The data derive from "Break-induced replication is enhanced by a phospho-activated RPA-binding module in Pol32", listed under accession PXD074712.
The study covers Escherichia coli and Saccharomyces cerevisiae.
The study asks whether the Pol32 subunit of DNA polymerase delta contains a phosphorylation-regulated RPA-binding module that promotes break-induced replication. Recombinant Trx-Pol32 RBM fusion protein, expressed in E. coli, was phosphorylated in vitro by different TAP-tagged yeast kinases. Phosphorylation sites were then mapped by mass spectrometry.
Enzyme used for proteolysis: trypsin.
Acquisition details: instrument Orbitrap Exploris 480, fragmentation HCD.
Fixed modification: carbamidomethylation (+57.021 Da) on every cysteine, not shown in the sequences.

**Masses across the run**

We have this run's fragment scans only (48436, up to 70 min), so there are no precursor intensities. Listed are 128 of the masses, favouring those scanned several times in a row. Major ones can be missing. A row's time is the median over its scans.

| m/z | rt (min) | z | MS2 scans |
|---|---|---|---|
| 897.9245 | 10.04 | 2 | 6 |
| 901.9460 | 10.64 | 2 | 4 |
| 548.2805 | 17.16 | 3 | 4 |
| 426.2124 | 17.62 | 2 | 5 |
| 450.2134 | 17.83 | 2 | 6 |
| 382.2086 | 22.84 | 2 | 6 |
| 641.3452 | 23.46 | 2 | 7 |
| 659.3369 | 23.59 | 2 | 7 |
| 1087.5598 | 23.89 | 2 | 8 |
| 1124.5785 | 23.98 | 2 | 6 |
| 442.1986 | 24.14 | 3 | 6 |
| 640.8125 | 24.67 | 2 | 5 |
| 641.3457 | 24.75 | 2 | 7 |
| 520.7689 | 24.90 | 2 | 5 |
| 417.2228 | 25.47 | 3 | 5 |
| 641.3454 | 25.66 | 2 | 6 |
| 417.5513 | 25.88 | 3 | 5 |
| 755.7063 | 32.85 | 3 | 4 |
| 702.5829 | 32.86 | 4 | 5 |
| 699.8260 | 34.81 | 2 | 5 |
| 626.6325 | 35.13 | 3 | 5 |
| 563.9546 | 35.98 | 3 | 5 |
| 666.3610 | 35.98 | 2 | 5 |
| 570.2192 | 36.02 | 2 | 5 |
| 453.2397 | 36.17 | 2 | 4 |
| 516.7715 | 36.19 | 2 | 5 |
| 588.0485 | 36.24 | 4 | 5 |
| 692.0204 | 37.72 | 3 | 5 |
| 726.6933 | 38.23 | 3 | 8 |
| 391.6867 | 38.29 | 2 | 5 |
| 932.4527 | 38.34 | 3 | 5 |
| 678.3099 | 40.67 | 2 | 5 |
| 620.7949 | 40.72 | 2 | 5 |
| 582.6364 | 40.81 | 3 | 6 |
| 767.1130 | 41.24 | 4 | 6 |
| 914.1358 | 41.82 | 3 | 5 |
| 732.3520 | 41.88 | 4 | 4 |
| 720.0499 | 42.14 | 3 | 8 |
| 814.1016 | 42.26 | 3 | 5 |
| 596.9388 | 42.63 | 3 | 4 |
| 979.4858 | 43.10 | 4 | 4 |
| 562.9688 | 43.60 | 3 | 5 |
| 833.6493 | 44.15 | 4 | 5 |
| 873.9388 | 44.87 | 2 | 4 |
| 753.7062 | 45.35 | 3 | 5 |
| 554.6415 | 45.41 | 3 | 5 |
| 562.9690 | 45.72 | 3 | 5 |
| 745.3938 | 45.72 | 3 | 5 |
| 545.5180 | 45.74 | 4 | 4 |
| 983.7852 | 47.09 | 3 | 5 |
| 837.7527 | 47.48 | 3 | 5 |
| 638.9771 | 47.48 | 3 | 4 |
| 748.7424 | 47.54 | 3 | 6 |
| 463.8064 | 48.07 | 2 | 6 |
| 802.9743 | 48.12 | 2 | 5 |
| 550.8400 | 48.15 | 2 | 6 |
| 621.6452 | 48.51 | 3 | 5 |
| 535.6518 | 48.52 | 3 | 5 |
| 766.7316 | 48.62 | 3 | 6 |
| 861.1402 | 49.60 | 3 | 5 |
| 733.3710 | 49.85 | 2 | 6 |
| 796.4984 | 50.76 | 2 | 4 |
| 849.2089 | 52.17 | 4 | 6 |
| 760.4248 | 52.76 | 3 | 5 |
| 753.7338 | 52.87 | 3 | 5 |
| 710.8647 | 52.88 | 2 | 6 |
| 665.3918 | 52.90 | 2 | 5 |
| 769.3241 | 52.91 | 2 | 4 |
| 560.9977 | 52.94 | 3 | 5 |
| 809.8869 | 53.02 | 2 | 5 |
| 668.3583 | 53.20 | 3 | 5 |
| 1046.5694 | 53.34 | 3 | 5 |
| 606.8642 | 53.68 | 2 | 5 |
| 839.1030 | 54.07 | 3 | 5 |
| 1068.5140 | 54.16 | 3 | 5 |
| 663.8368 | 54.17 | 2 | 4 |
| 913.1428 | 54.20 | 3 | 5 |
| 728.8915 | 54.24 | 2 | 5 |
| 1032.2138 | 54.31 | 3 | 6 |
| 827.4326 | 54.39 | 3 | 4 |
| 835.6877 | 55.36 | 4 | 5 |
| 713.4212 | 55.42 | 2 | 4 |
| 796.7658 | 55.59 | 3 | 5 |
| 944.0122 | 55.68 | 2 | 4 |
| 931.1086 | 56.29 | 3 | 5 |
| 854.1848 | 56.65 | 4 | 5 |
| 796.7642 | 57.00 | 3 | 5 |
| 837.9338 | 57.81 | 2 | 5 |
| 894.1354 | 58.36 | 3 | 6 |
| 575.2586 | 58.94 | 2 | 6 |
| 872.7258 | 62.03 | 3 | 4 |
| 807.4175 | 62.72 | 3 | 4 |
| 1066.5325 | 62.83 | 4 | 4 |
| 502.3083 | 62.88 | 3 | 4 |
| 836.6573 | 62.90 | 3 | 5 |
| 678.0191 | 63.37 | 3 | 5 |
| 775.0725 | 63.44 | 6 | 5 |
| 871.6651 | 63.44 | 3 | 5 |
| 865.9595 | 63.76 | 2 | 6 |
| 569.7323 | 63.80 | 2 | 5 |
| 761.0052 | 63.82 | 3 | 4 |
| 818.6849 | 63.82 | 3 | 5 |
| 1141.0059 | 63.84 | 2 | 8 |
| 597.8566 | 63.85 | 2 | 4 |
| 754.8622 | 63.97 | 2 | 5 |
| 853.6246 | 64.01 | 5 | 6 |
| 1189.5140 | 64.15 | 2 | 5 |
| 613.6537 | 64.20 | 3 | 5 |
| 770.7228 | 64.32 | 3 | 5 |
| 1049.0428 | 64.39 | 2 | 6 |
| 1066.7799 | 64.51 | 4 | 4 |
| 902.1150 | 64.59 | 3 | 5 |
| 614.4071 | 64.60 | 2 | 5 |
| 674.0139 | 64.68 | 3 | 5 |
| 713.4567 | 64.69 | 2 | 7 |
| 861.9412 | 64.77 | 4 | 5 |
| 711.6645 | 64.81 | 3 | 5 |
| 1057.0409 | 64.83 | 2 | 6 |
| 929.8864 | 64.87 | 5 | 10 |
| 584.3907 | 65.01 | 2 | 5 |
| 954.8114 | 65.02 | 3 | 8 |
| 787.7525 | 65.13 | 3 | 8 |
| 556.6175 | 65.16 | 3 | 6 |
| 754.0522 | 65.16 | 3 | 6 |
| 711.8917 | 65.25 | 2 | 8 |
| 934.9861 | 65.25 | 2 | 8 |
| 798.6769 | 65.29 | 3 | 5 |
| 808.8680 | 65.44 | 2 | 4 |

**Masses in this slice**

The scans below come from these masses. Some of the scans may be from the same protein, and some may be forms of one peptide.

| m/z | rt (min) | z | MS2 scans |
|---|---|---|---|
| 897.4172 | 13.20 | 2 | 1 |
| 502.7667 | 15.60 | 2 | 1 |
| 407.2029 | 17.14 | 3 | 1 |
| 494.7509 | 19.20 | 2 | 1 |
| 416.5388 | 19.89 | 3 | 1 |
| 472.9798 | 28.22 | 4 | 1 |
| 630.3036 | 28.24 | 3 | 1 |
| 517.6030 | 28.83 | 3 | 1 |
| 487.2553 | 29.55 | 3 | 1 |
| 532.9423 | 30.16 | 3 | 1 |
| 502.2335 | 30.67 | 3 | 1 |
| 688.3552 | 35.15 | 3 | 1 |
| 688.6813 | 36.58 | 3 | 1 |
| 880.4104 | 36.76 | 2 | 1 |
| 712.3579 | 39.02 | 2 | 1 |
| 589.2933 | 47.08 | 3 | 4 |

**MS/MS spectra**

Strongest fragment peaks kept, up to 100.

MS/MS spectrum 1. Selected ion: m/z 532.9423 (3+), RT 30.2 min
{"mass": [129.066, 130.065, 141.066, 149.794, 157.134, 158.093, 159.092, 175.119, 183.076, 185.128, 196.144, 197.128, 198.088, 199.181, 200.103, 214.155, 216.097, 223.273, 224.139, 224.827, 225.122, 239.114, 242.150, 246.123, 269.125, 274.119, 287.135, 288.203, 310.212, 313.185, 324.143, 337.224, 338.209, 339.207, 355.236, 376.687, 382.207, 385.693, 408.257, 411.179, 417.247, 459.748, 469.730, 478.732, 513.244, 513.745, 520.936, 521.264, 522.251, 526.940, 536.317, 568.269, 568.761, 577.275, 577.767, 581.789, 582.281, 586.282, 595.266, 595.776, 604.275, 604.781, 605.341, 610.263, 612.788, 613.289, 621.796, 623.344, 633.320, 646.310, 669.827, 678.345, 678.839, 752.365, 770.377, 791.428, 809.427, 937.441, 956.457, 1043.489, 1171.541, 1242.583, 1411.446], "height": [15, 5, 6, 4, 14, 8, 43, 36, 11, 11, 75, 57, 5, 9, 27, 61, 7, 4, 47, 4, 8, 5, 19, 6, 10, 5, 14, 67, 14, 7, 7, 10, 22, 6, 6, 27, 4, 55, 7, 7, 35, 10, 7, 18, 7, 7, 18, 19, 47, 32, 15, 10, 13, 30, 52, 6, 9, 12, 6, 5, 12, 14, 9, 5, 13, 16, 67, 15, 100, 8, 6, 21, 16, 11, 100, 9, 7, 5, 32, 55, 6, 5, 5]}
Likeliest peptide: QLIAQSWHTDEIR (prob. 99%)
From: Phosphoenolpyruvate carboxylase (ppc, P00864)
Marked peaks: internal IA-CO (157.134), y1-NH3+ (158.093), imm(W) (159.092), y1+ (175.119), internal IA (185.128), internal QS-H2O (198.088), internal AQ (200.103), a2+ (214.155), internal QS (216.097), b2-H2O+ (224.139), b2-NH3+ (225.122), internal HT (239.114), b2+ (242.150), internal SW-CO (246.123), internal AQS-H2O (269.125), internal SW (274.119), internal AQS (287.135), y2+ (288.203), internal IAQ (313.185), internal WH (324.143), b3-H2O+ (337.224), b3-NH3+ (338.209), b3+ (355.236), y6-H2O++ (376.687), y6++ (385.693), b4-H2O+ (408.257), internal SWH (411.179), y3+ (417.247), y7-H2O++ (469.730), y7++ (478.732), y8-H2O++ (513.244), y8-H2O++ isotope (513.745), y8++ (522.251), parent-H2O+++ (526.940), b5-H2O+ (536.317), y9-H2O++ (577.275), y9-NH3++ (577.767), b10-H2O++ (581.789), b10-NH3++ (582.281), y9++ (586.282), y10-H2O++ (612.788), y10-NH3++ (613.289), y10++ (621.796), b6-H2O+ (623.344), y5+ (633.320), b11-H2O++ (646.310), y11-NH3++ (669.827), y11++ (678.345), y6-H2O+ (752.365), y6+ (770.377), b7-H2O+ (809.427), y7+ (956.457), y8+ (1043.489), y9+ (1171.541), y10+ (1242.583)

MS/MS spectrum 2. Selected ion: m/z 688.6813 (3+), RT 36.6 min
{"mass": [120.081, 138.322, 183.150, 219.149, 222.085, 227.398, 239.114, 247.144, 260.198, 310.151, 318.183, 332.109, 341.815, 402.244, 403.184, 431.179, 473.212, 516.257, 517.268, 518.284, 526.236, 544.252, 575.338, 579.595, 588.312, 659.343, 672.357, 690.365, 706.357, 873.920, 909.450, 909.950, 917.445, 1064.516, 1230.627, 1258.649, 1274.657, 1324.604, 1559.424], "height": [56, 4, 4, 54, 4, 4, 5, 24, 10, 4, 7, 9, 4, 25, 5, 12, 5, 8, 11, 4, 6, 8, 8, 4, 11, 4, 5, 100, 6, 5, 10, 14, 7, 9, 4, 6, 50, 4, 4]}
Likeliest peptide: VFAYATHPIFSGNAAN[Deamidated]NLR (prob. 98%)
From: Ribose-phosphate pyrophosphokinase (prs, P0A719)
Marked peaks: imm(F) (120.081), a2+ (219.149), internal TH (239.114), b2+ (247.144), internal ATH (310.151), b3+ (318.183), y3+ (402.244), internal YATH (473.212), y4+ (517.268), y5+ (588.312), y6+ (659.343), y13++ (706.357), y16++ (873.920), y17++ (909.450), y17++ isotope (909.950), y9+ (917.445), y10+ (1064.516), y12+ (1274.657)

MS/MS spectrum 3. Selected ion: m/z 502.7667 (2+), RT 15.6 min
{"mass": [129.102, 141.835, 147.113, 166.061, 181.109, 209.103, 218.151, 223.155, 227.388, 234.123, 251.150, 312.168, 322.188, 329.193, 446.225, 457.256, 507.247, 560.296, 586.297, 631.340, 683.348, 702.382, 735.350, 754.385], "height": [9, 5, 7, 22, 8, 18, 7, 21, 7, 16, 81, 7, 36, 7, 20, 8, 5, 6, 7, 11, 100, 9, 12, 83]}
Likeliest peptide: LHAPEQPGR (prob. 99%)
From: NADH-quinone oxidoreductase subunit N (nuoN, P0AFF1)
Marked peaks: internal HA-CO (181.109), internal HA (209.103), a2+ (223.155), b2+ (251.150), y3-NH3+ (312.168), b3+ (322.188), y3+ (329.193), y8++ (446.225), y4+ (457.256), y5+ (586.297), y6+ (683.348), y7+ (754.385)

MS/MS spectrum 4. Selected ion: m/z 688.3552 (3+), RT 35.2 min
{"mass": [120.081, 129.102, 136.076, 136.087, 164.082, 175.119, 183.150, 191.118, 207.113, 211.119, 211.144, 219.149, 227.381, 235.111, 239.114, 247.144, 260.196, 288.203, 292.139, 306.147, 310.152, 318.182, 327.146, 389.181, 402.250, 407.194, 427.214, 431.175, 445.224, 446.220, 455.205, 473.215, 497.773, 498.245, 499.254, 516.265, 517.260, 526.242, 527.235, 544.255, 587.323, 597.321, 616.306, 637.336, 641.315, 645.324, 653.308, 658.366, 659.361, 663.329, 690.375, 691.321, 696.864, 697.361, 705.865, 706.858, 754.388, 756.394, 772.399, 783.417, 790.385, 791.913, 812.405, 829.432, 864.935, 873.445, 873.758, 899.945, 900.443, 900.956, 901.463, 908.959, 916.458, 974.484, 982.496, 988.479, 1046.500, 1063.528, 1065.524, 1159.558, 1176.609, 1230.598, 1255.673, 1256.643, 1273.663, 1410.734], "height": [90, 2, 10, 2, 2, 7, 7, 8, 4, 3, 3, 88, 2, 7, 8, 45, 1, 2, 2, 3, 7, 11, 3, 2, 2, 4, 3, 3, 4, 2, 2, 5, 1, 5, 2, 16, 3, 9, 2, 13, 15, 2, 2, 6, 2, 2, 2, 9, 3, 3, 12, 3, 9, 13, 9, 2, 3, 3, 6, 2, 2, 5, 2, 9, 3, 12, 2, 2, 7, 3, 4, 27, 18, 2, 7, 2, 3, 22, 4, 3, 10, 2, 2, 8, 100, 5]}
Relative to scan 2, the neutral mass is about 0.98 Da lighter. Shared peaks include that scan's b2+, b3+ and y3+. Shifted by that mass: scan 2's y5+ to 587.323, y6+ to 658.366, y9+ to 916.458, y10+ to 1063.528, y12+ to 1273.663.
Likeliest peptide: VFAYATHPIFSGNAANNLR (prob. 99%)
From: Ribose-phosphate pyrophosphokinase (prs, P0A719)
Marked peaks: imm(F) (120.081), imm(Y) (136.076), y1+ (175.119), internal PI-CO (183.150), internal TH-CO (211.119), internal PI (211.144), a2+ (219.149), internal TH (239.114), b2+ (247.144), y2+ (288.203), internal ATH-H2O (292.139), internal AYA (306.147), internal ATH (310.152), b3+ (318.182), y3+ (402.250), internal AYAT (407.194), internal YATH (473.215), y4-NH3+ (499.254), y5+ (587.323), internal PIFSGN (616.306), y12++ (637.336), y6+ (658.366), y13-H2O++ (696.864), y13-NH3++ (697.361), y13++ (705.865), y14++ (756.394), y7+ (772.399), b7+ (790.385), y15++ (791.913), y8-NH3+ (812.405), y8+ (829.432), y16-NH3++ (864.935), y16++ (873.445), y17-H2O++ (899.945), y17-NH3++ (900.443), y17++ (908.959), y9+ (916.458), y18++ (982.496), y10-NH3+ (1046.500), y10+ (1063.528), y11+ (1176.609), y12-H2O+ (1255.673), y12-NH3+ (1256.643), y12+ (1273.663), y13+ (1410.734)

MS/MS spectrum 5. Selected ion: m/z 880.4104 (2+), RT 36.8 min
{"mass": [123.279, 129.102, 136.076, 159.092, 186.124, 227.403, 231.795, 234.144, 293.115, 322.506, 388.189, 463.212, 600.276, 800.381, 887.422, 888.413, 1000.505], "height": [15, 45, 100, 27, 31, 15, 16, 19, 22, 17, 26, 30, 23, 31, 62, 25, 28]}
Likeliest peptide: [Gln->pyro-Glu]-QIYEDQLSSLHNDSK (prob. 99%)
From: Sulfate adenylyltransferase subunit 1 (cysN, Q8X7X7)
Marked peaks: y1-H2O+ (129.102), imm(Y) (136.076), y2+ (234.144), internal YE (293.115), b3+ (388.189), y4+ (463.212), y5+ (600.276), y7+ (800.381), y8+ (887.422), y9+ (1000.505)

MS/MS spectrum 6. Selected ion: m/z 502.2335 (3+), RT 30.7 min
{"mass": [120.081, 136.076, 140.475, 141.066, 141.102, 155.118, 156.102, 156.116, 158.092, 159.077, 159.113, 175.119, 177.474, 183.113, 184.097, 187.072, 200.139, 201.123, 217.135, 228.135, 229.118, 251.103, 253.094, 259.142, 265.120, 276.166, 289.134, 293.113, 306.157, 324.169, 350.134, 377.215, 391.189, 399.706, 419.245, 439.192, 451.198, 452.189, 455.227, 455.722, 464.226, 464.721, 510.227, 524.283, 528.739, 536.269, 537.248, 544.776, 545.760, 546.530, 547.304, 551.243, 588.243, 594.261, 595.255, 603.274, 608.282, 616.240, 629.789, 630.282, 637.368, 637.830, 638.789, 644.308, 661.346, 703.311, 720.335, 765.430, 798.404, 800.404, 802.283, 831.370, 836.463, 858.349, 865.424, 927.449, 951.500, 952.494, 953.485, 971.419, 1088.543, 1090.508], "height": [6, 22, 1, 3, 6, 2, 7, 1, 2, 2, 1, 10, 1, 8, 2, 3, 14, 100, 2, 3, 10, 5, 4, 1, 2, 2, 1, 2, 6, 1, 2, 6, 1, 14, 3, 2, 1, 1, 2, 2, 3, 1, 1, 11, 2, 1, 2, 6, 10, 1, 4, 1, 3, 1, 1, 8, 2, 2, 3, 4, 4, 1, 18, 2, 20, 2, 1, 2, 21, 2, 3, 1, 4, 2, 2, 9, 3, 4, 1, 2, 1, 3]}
Likeliest peptide: DIADYEHNQLMR (prob. 99%)
From: Phosphoenolpyruvate carboxylase (ppc, P00864)
Marked peaks: imm(Y) (136.076), y1-NH3+ (158.092), internal AD-CO (159.077), y1+ (175.119), internal AD (187.072), a2+ (201.123), b2+ (229.118), internal YE-CO (265.120), y2-NH3+ (289.134), internal YE (293.113), y2+ (306.157), internal ADY (350.134), y6-NH3++ (391.189), y6++ (399.706), y3+ (419.245), y7-H2O++ (455.227), y7++ (464.226), y8-NH3++ (537.248), y8++ (545.760), y4+ (547.304), y9++ (603.274), y10-H2O++ (629.789), y10-NH3++ (630.282), y10++ (638.789), y5+ (661.346), y6+ (798.404), y7+ (927.449), y8+ (1090.508)

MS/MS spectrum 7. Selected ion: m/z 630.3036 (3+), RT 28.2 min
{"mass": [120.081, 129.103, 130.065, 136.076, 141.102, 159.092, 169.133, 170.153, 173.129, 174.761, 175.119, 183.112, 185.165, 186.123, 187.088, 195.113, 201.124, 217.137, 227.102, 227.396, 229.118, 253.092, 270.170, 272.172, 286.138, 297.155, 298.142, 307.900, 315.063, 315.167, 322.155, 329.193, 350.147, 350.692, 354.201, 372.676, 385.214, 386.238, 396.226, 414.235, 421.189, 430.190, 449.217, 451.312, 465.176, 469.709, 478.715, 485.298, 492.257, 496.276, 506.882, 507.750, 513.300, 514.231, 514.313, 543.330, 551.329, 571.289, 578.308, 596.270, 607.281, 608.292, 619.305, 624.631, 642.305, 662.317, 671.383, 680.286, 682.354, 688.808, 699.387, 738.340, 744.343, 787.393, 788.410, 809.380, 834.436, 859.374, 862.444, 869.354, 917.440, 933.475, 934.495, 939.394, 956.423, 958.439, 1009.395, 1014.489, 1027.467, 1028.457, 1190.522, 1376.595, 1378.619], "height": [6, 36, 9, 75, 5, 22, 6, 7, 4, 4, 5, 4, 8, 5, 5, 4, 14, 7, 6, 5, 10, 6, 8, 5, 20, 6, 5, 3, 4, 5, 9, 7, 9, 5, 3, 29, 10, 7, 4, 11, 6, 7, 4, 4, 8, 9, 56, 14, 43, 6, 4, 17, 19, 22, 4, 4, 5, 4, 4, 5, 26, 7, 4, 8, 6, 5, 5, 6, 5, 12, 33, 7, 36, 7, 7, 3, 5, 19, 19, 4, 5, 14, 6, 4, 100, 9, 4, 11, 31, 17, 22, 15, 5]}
Likeliest peptide: KGEVVWYAPDHDYGPR (prob. 99%)
From: Lipid A biosynthesis lauroyltransferase (lpxL, P0ACV1)
Marked peaks: imm(Y) (136.076), imm(W) (159.092), y1+ (175.119), b2+ (186.123), internal EV-CO (201.124), internal EV (229.118), internal DH (253.092), y2+ (272.172), internal GEV (286.138), b3-H2O+ (297.155), b3-NH3+ (298.142), b3+ (315.167), internal WY-CO (322.155), y3+ (329.193), internal WY (350.147), y6++ (372.676), a4+ (386.238), b4-H2O+ (396.226), b4+ (414.235), y7-H2O++ (421.189), y7++ (430.190), internal VWY (449.217), internal PDHD (465.176), y8-H2O++ (469.709), y8++ (478.715), y4+ (492.257), b5-NH3+ (496.276), b5+ (513.300), y9++ (514.231), y5+ (607.281), parent-NH3+++ (624.631), a6+ (671.383), y11-NH3++ (680.286), b6-NH3+ (682.354), y11++ (688.808), b6+ (699.387), y12++ (738.340), y6+ (744.343), b14++ (809.380), y7+ (859.374), b7+ (862.444), b8+ (933.475), y8-NH3+ (939.394), y8+ (956.423), y9+ (1027.467), y10+ (1190.522), y11+ (1376.595)

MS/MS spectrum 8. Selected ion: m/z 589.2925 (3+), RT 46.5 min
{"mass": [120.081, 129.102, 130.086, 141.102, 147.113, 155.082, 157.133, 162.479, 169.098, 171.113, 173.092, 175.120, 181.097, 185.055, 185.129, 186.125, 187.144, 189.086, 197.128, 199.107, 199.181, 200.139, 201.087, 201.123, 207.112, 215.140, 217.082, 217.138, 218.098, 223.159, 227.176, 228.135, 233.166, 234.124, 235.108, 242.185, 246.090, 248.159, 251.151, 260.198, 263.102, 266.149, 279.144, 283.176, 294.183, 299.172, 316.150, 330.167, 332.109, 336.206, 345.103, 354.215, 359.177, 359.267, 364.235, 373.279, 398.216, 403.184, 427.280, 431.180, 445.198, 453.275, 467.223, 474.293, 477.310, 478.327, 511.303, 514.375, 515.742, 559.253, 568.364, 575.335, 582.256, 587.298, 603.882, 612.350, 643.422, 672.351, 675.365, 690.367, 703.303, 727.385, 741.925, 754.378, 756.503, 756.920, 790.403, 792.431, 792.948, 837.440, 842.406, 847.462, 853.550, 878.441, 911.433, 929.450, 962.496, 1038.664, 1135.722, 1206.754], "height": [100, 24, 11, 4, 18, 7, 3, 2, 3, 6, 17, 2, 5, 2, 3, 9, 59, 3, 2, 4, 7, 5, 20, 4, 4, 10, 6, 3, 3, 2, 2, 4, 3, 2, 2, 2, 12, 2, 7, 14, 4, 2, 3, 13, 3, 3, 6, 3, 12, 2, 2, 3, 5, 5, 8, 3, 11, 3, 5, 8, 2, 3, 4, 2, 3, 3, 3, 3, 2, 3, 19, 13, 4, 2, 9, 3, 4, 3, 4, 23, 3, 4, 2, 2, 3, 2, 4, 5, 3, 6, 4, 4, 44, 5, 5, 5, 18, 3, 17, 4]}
Likeliest peptide: IIHFTDDSFDTDVLK (prob. 75%)
Marked peaks: imm(F) (120.081), y1-H2O+ (129.102), y1-NH3+ (130.086), y1+ (147.113), a2+ (199.181), b2+ (227.176), y2-H2O+ (242.185), y2+ (260.198), internal TDV (316.150), internal TDD (332.109), y3+ (359.267), b3+ (364.235), internal IHF (398.216), internal DTDV (431.180), y4+ (474.293), b4+ (511.303), y5+ (575.335), b5+ (612.350), y6-H2O+ (672.351), y6+ (690.367), b6+ (727.385), y7+ (837.440), b7+ (842.406), b8-H2O+ (911.433), b8+ (929.450)

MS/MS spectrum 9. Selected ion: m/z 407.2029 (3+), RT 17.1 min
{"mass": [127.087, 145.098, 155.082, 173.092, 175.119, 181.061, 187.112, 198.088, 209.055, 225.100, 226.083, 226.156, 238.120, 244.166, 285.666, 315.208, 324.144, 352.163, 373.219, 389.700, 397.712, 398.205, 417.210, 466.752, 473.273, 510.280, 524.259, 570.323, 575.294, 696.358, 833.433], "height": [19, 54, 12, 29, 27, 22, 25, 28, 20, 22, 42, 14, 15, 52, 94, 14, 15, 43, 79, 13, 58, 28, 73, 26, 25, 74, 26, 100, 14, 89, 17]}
Likeliest peptide: ATDVHWHPTR (prob. 99%)
From: Probable DNA endonuclease SmrA (smrA, P76053)
Marked peaks: a2+ (145.098), b2-H2O+ (155.082), b2+ (173.092), y1+ (175.119), y3++ (187.112), internal HW (324.144), internal DVH (352.163), y3+ (373.219), y6++ (417.210), y4+ (510.280), y8++ (524.259), y5+ (696.358)

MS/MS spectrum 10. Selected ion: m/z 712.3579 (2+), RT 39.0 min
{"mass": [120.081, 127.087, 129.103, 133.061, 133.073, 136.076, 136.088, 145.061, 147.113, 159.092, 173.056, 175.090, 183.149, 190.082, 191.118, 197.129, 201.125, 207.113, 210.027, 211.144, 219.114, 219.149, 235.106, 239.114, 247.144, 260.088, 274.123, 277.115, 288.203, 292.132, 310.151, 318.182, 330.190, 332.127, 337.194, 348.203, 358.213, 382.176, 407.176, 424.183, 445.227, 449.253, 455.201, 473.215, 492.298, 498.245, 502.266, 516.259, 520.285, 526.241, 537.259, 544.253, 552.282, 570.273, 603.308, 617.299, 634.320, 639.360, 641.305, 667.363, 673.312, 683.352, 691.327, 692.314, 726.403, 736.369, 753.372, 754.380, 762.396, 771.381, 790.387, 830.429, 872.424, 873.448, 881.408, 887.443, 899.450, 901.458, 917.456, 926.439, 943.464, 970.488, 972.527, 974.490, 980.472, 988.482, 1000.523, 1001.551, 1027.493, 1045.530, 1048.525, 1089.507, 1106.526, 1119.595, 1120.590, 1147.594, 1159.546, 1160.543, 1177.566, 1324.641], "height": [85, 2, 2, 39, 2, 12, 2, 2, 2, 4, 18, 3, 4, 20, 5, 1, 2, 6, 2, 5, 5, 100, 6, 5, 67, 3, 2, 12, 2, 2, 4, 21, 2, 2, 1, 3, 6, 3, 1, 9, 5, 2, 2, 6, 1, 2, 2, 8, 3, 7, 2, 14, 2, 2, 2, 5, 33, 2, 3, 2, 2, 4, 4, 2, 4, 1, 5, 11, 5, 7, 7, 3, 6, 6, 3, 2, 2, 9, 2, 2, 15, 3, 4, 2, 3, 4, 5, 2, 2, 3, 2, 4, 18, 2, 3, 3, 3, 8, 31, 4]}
Against scan 4, this peptide measures about 639.34 Da lighter. The peaks in common include that scan's b2+, b3+ and b7+. Moved by the same mass: that scan's y7+ to 133.061 (y1+ here), y9+ to 277.115 (y3+ here), y10+ to 424.183 (y4+ here), y12+ to 634.320 (y6+ here), y13+ to 771.381 (y7+ here).
Likeliest peptide: VFAYATHPIFSGN (prob. 90%)
From: Ribose-phosphate pyrophosphokinase (prs, P0A719)
Marked peaks: imm(F) (120.081), y1+ (133.061), imm(Y) (136.076), internal SG (145.061), y2-NH3+ (173.056), internal PI-CO (183.149), y2+ (190.082), internal FA-CO (191.118), internal AY-CO (207.113), internal PI (211.144), internal FA (219.114), a2+ (219.149), internal AY (235.106), internal TH (239.114), b2+ (247.144), y3-NH3+ (260.088), y3+ (277.115), internal ATH (310.151), b3+ (318.182), internal HPI (348.203), internal PIF (358.213), internal FAY (382.176), y4+ (424.183), internal THPI (449.253), internal YATH (473.215), internal PIFSG (502.266), b5+ (552.282), y6-NH3+ (617.299), y6+ (634.320), y7-H2O+ (753.372), a7+ (762.396), y7+ (771.381), b7+ (790.387), y8+ (872.424), b8+ (887.443), y9-NH3+ (926.439), y9+ (943.464), a9+ (972.527), b9+ (1000.523), y10-NH3+ (1089.507), y10+ (1106.526), a10+ (1119.595), b10+ (1147.594), y11-H2O+ (1159.546), y11-NH3+ (1160.543), y11+ (1177.566), y12+ (1324.641)

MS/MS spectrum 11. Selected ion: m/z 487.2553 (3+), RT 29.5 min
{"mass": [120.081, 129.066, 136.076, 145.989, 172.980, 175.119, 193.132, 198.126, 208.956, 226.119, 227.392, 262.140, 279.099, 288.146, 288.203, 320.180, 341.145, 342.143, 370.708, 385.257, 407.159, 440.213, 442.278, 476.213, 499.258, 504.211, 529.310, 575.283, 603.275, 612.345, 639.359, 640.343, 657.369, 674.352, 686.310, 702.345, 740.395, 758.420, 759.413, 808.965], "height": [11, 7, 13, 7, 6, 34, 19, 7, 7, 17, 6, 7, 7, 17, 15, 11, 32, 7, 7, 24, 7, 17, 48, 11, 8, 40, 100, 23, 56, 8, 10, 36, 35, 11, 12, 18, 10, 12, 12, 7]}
Likeliest peptide: VPQDYVTQSGPLR (prob. 99%)
From: Uncharacterized protein YiaF (yiaF, P0ADK2)
Marked peaks: imm(Y) (136.076), y1+ (175.119), y3++ (193.132), internal PQ (226.119), internal DY (279.099), y2+ (288.203), y6-H2O++ (320.180), internal PQD (341.145), y7-H2O++ (370.708), y3+ (385.257), internal QDY (407.159), b4+ (440.213), y4+ (442.278), internal PQDY (504.211), y5+ (529.310), a5+ (575.283), b5+ (603.275), y6-H2O+ (639.359), y6-NH3+ (640.343), y6+ (657.369), a6+ (674.352), b6+ (702.345), y7+ (758.420)

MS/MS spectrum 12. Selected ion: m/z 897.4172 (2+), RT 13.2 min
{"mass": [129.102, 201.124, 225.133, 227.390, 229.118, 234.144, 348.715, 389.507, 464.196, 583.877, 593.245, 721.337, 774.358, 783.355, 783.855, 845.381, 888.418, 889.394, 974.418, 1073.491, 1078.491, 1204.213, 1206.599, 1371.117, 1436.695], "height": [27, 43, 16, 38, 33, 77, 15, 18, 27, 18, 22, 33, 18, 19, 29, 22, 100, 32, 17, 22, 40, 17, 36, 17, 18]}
Likeliest peptide: EVETEKEEVKEDDSK (prob. 99%)
From: H/ACA ribonucleoprotein complex subunit CBF5 (CBF5, P33322, Saccharomyces cerevisiae)
Marked peaks: y1-H2O+ (129.102), a2+ (201.124), b2+ (229.118), y2+ (234.144), y4+ (464.196), y5+ (593.245), y6+ (721.337), y13-H2O++ (774.358), y13++ (783.355), y13++ isotope (783.855), b7+ (845.381), parent-H2O++ (888.418), b8+ (974.418), b9+ (1073.491), y9+ (1078.491), y10+ (1206.599), y12+ (1436.695)

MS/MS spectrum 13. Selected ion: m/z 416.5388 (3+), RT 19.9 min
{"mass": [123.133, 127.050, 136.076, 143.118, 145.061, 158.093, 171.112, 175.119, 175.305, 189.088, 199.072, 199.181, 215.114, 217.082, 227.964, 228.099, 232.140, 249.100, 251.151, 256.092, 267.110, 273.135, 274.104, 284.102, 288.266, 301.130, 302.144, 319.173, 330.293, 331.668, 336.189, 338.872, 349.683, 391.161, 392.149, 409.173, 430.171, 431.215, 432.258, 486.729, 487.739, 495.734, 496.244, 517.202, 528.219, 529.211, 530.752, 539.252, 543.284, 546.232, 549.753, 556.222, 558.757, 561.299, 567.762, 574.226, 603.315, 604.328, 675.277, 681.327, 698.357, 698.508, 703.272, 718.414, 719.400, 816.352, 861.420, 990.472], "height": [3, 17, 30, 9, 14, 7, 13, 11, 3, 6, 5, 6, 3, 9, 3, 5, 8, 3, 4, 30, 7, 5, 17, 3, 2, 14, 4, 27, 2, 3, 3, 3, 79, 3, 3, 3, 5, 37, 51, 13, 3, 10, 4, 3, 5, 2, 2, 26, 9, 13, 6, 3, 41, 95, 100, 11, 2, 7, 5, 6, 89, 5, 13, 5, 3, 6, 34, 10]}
Likeliest peptide: IGSEYHELSGR (prob. 99%)
From: Diacylglycerol kinase (dgkA, P0ABN3)
Marked peaks: internal GS-H2O (127.050), imm(Y) (136.076), a2+ (143.118), internal GS (145.061), y1-NH3+ (158.093), b2+ (171.112), y1+ (175.119), internal SE-CO (189.088), internal SE-H2O (199.072), y2-NH3+ (215.114), internal SE (217.082), y2+ (232.140), internal HE-H2O (249.100), internal GSE-H2O (256.092), internal HE (267.110), internal YH-CO (273.135), internal GSE (274.104), internal YH (301.130), y3-NH3+ (302.144), y3+ (319.173), y6++ (349.683), internal EYH (430.171), y7++ (431.215), y4+ (432.258), y8-H2O++ (486.729), y8++ (495.734), internal SEYH (517.202), y9++ (539.252), y5-H2O+ (543.284), y10-H2O++ (558.757), y5+ (561.299), y10++ (567.762), y6-NH3+ (681.327), y6+ (698.357), b7+ (816.352), y7+ (861.420), y8+ (990.472)

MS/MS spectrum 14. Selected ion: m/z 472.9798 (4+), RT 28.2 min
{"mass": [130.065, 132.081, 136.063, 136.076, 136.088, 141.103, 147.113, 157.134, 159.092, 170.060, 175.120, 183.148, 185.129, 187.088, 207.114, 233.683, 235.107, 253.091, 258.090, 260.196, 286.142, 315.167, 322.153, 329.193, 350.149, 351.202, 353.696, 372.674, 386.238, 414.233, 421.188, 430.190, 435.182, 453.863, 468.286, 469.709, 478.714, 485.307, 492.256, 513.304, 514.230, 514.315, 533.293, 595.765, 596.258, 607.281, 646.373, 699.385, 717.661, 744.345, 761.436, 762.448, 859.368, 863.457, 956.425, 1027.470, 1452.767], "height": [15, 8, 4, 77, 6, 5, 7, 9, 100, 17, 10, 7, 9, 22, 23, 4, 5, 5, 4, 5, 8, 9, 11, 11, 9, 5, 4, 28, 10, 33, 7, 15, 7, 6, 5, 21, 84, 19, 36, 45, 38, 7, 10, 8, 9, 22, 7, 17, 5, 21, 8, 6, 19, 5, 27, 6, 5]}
The same neutral mass as scan 7, in a different charge state and at about the same time. Shared peaks include scan 7's y6+, y6++, y7+, y7++, y8+, y8++, y9+ and y9++.
Likeliest peptide: KGEVVWYAPDHDYGPR (prob. 99%)
From: Lipid A biosynthesis lauroyltransferase (lpxL, P0ACV1)
Marked peaks: imm(Y) (136.076), imm(W) (159.092), y1+ (175.120), internal YA-CO (207.114), internal YA (235.107), internal DH (253.091), internal GEV (286.142), b3+ (315.167), internal WY-CO (322.153), y3+ (329.193), internal WY (350.149), y6++ (372.674), a4+ (386.238), b4+ (414.233), y7-H2O++ (421.188), y7++ (430.190), y8-H2O++ (469.709), y8++ (478.714), a5+ (485.307), y4+ (492.256), b5+ (513.304), y9++ (514.230), y10++ (595.765), y5+ (607.281), b6+ (699.385), y6+ (744.345), y7+ (859.368), y8+ (956.425), y9+ (1027.470)

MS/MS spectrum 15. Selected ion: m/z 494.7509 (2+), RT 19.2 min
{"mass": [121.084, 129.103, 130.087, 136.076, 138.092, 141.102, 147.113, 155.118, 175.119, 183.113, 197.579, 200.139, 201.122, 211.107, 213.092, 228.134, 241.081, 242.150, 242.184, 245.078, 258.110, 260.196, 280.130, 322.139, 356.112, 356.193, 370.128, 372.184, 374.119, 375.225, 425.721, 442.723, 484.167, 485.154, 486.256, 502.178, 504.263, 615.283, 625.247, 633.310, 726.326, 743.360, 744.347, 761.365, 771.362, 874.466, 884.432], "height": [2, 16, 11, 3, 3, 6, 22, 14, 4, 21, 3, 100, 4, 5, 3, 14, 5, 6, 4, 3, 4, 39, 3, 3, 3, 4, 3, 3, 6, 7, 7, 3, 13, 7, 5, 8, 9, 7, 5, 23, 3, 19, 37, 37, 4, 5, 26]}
Likeliest peptide: NLQEEDIK (prob. 99%)
From: Phosphoenolpyruvate carboxylase (ppc, P00864)
Marked peaks: y1-H2O+ (129.103), y1-NH3+ (130.087), y1+ (147.113), a2+ (200.139), b2-NH3+ (211.107), b2+ (228.134), internal LQ (242.150), y2-H2O+ (242.184), internal ED (245.078), internal QE (258.110), y2+ (260.196), b3+ (356.193), y6-H2O++ (372.184), internal EED (374.119), y3+ (375.225), y4-H2O+ (486.256), internal QEED (502.178), y4+ (504.263), y5+ (633.310), y6-H2O+ (743.360), y6-NH3+ (744.347), y6+ (761.365)

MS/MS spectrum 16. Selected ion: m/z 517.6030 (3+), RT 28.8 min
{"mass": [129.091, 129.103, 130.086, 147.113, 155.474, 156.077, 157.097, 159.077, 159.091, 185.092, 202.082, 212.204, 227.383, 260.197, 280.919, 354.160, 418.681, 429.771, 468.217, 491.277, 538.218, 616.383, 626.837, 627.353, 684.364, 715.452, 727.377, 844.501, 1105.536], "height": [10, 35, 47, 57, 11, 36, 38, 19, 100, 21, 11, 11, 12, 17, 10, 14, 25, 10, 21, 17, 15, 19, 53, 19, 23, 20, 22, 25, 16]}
Likeliest peptide: PSNPSSHEVVAWIK (prob. 99%)
From: H/ACA ribonucleoprotein complex subunit CBF5 (CBF5, P33322, Saccharomyces cerevisiae)
Marked peaks: y1-H2O+ (129.103), y1-NH3+ (130.086), y1+ (147.113), a2+ (157.097), imm(W) (159.091), b2+ (185.092), internal SN (202.082), y2+ (260.197), b7++ (354.160), b8++ (418.681), b9++ (468.217), y8++ (491.277), y5+ (616.383), y11++ (626.837), y6+ (715.452), y13++ (727.377), y7+ (844.501), b11+ (1105.536)

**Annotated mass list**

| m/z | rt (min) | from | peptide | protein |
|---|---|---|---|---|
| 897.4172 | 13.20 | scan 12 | EVETEKEEVKEDDSK | CBF5 |
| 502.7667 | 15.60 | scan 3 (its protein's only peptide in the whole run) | LHAPEQPGR | nuoN (rests on one peptide) |
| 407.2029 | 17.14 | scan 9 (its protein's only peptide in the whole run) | ATDVHWHPTR | smrA (rests on one peptide) |
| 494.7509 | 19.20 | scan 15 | NLQEEDIK | ppc |
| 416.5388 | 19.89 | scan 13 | IGSEYHELSGR | dgkA |
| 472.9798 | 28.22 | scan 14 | KGEVVWYAPDHDYGPR | lpxL |
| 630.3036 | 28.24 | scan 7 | KGEVVWYAPDHDYGPR | lpxL |
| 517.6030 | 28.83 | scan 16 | PSNPSSHEVVAWIK | CBF5 |
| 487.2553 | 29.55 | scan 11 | VPQDYVTQSGPLR | yiaF |
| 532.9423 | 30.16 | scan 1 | QLIAQSWHTDEIR | ppc |
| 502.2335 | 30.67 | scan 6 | DIADYEHNQLMR | ppc |
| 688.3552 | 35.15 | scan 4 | VFAYATHPIFSGNAANNLR | prs |
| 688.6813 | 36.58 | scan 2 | VFAYATHPIFSGNAAN[Deamidated]NLR | prs |
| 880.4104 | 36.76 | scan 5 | [Gln->pyro-Glu]-QIYEDQLSSLHNDSK | cysN |
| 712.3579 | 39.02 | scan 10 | VFAYATHPIFSGN | prs |
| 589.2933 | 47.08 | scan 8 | IIHFTDDSFDTDVLK (uncertain) | - |

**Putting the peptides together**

- Scans 1, 6 and 15: 3 peptides of Phosphoenolpyruvate carboxylase (ppc, P00864). These scans cover residues 165-176, 180-192 and 800-807 of its 883 residues.
- Scans 2, 4 and 10: 2 peptides of Ribose-phosphate pyrophosphokinase (prs, P0A719). These scans cover residues 244-262 of its 315 residues.
- Scans 12 and 16: 2 peptides of H/ACA ribonucleoprotein complex subunit CBF5 (CBF5, P33322, Saccharomyces cerevisiae). These scans cover residues 67-80 and 420-434 of its 483 residues.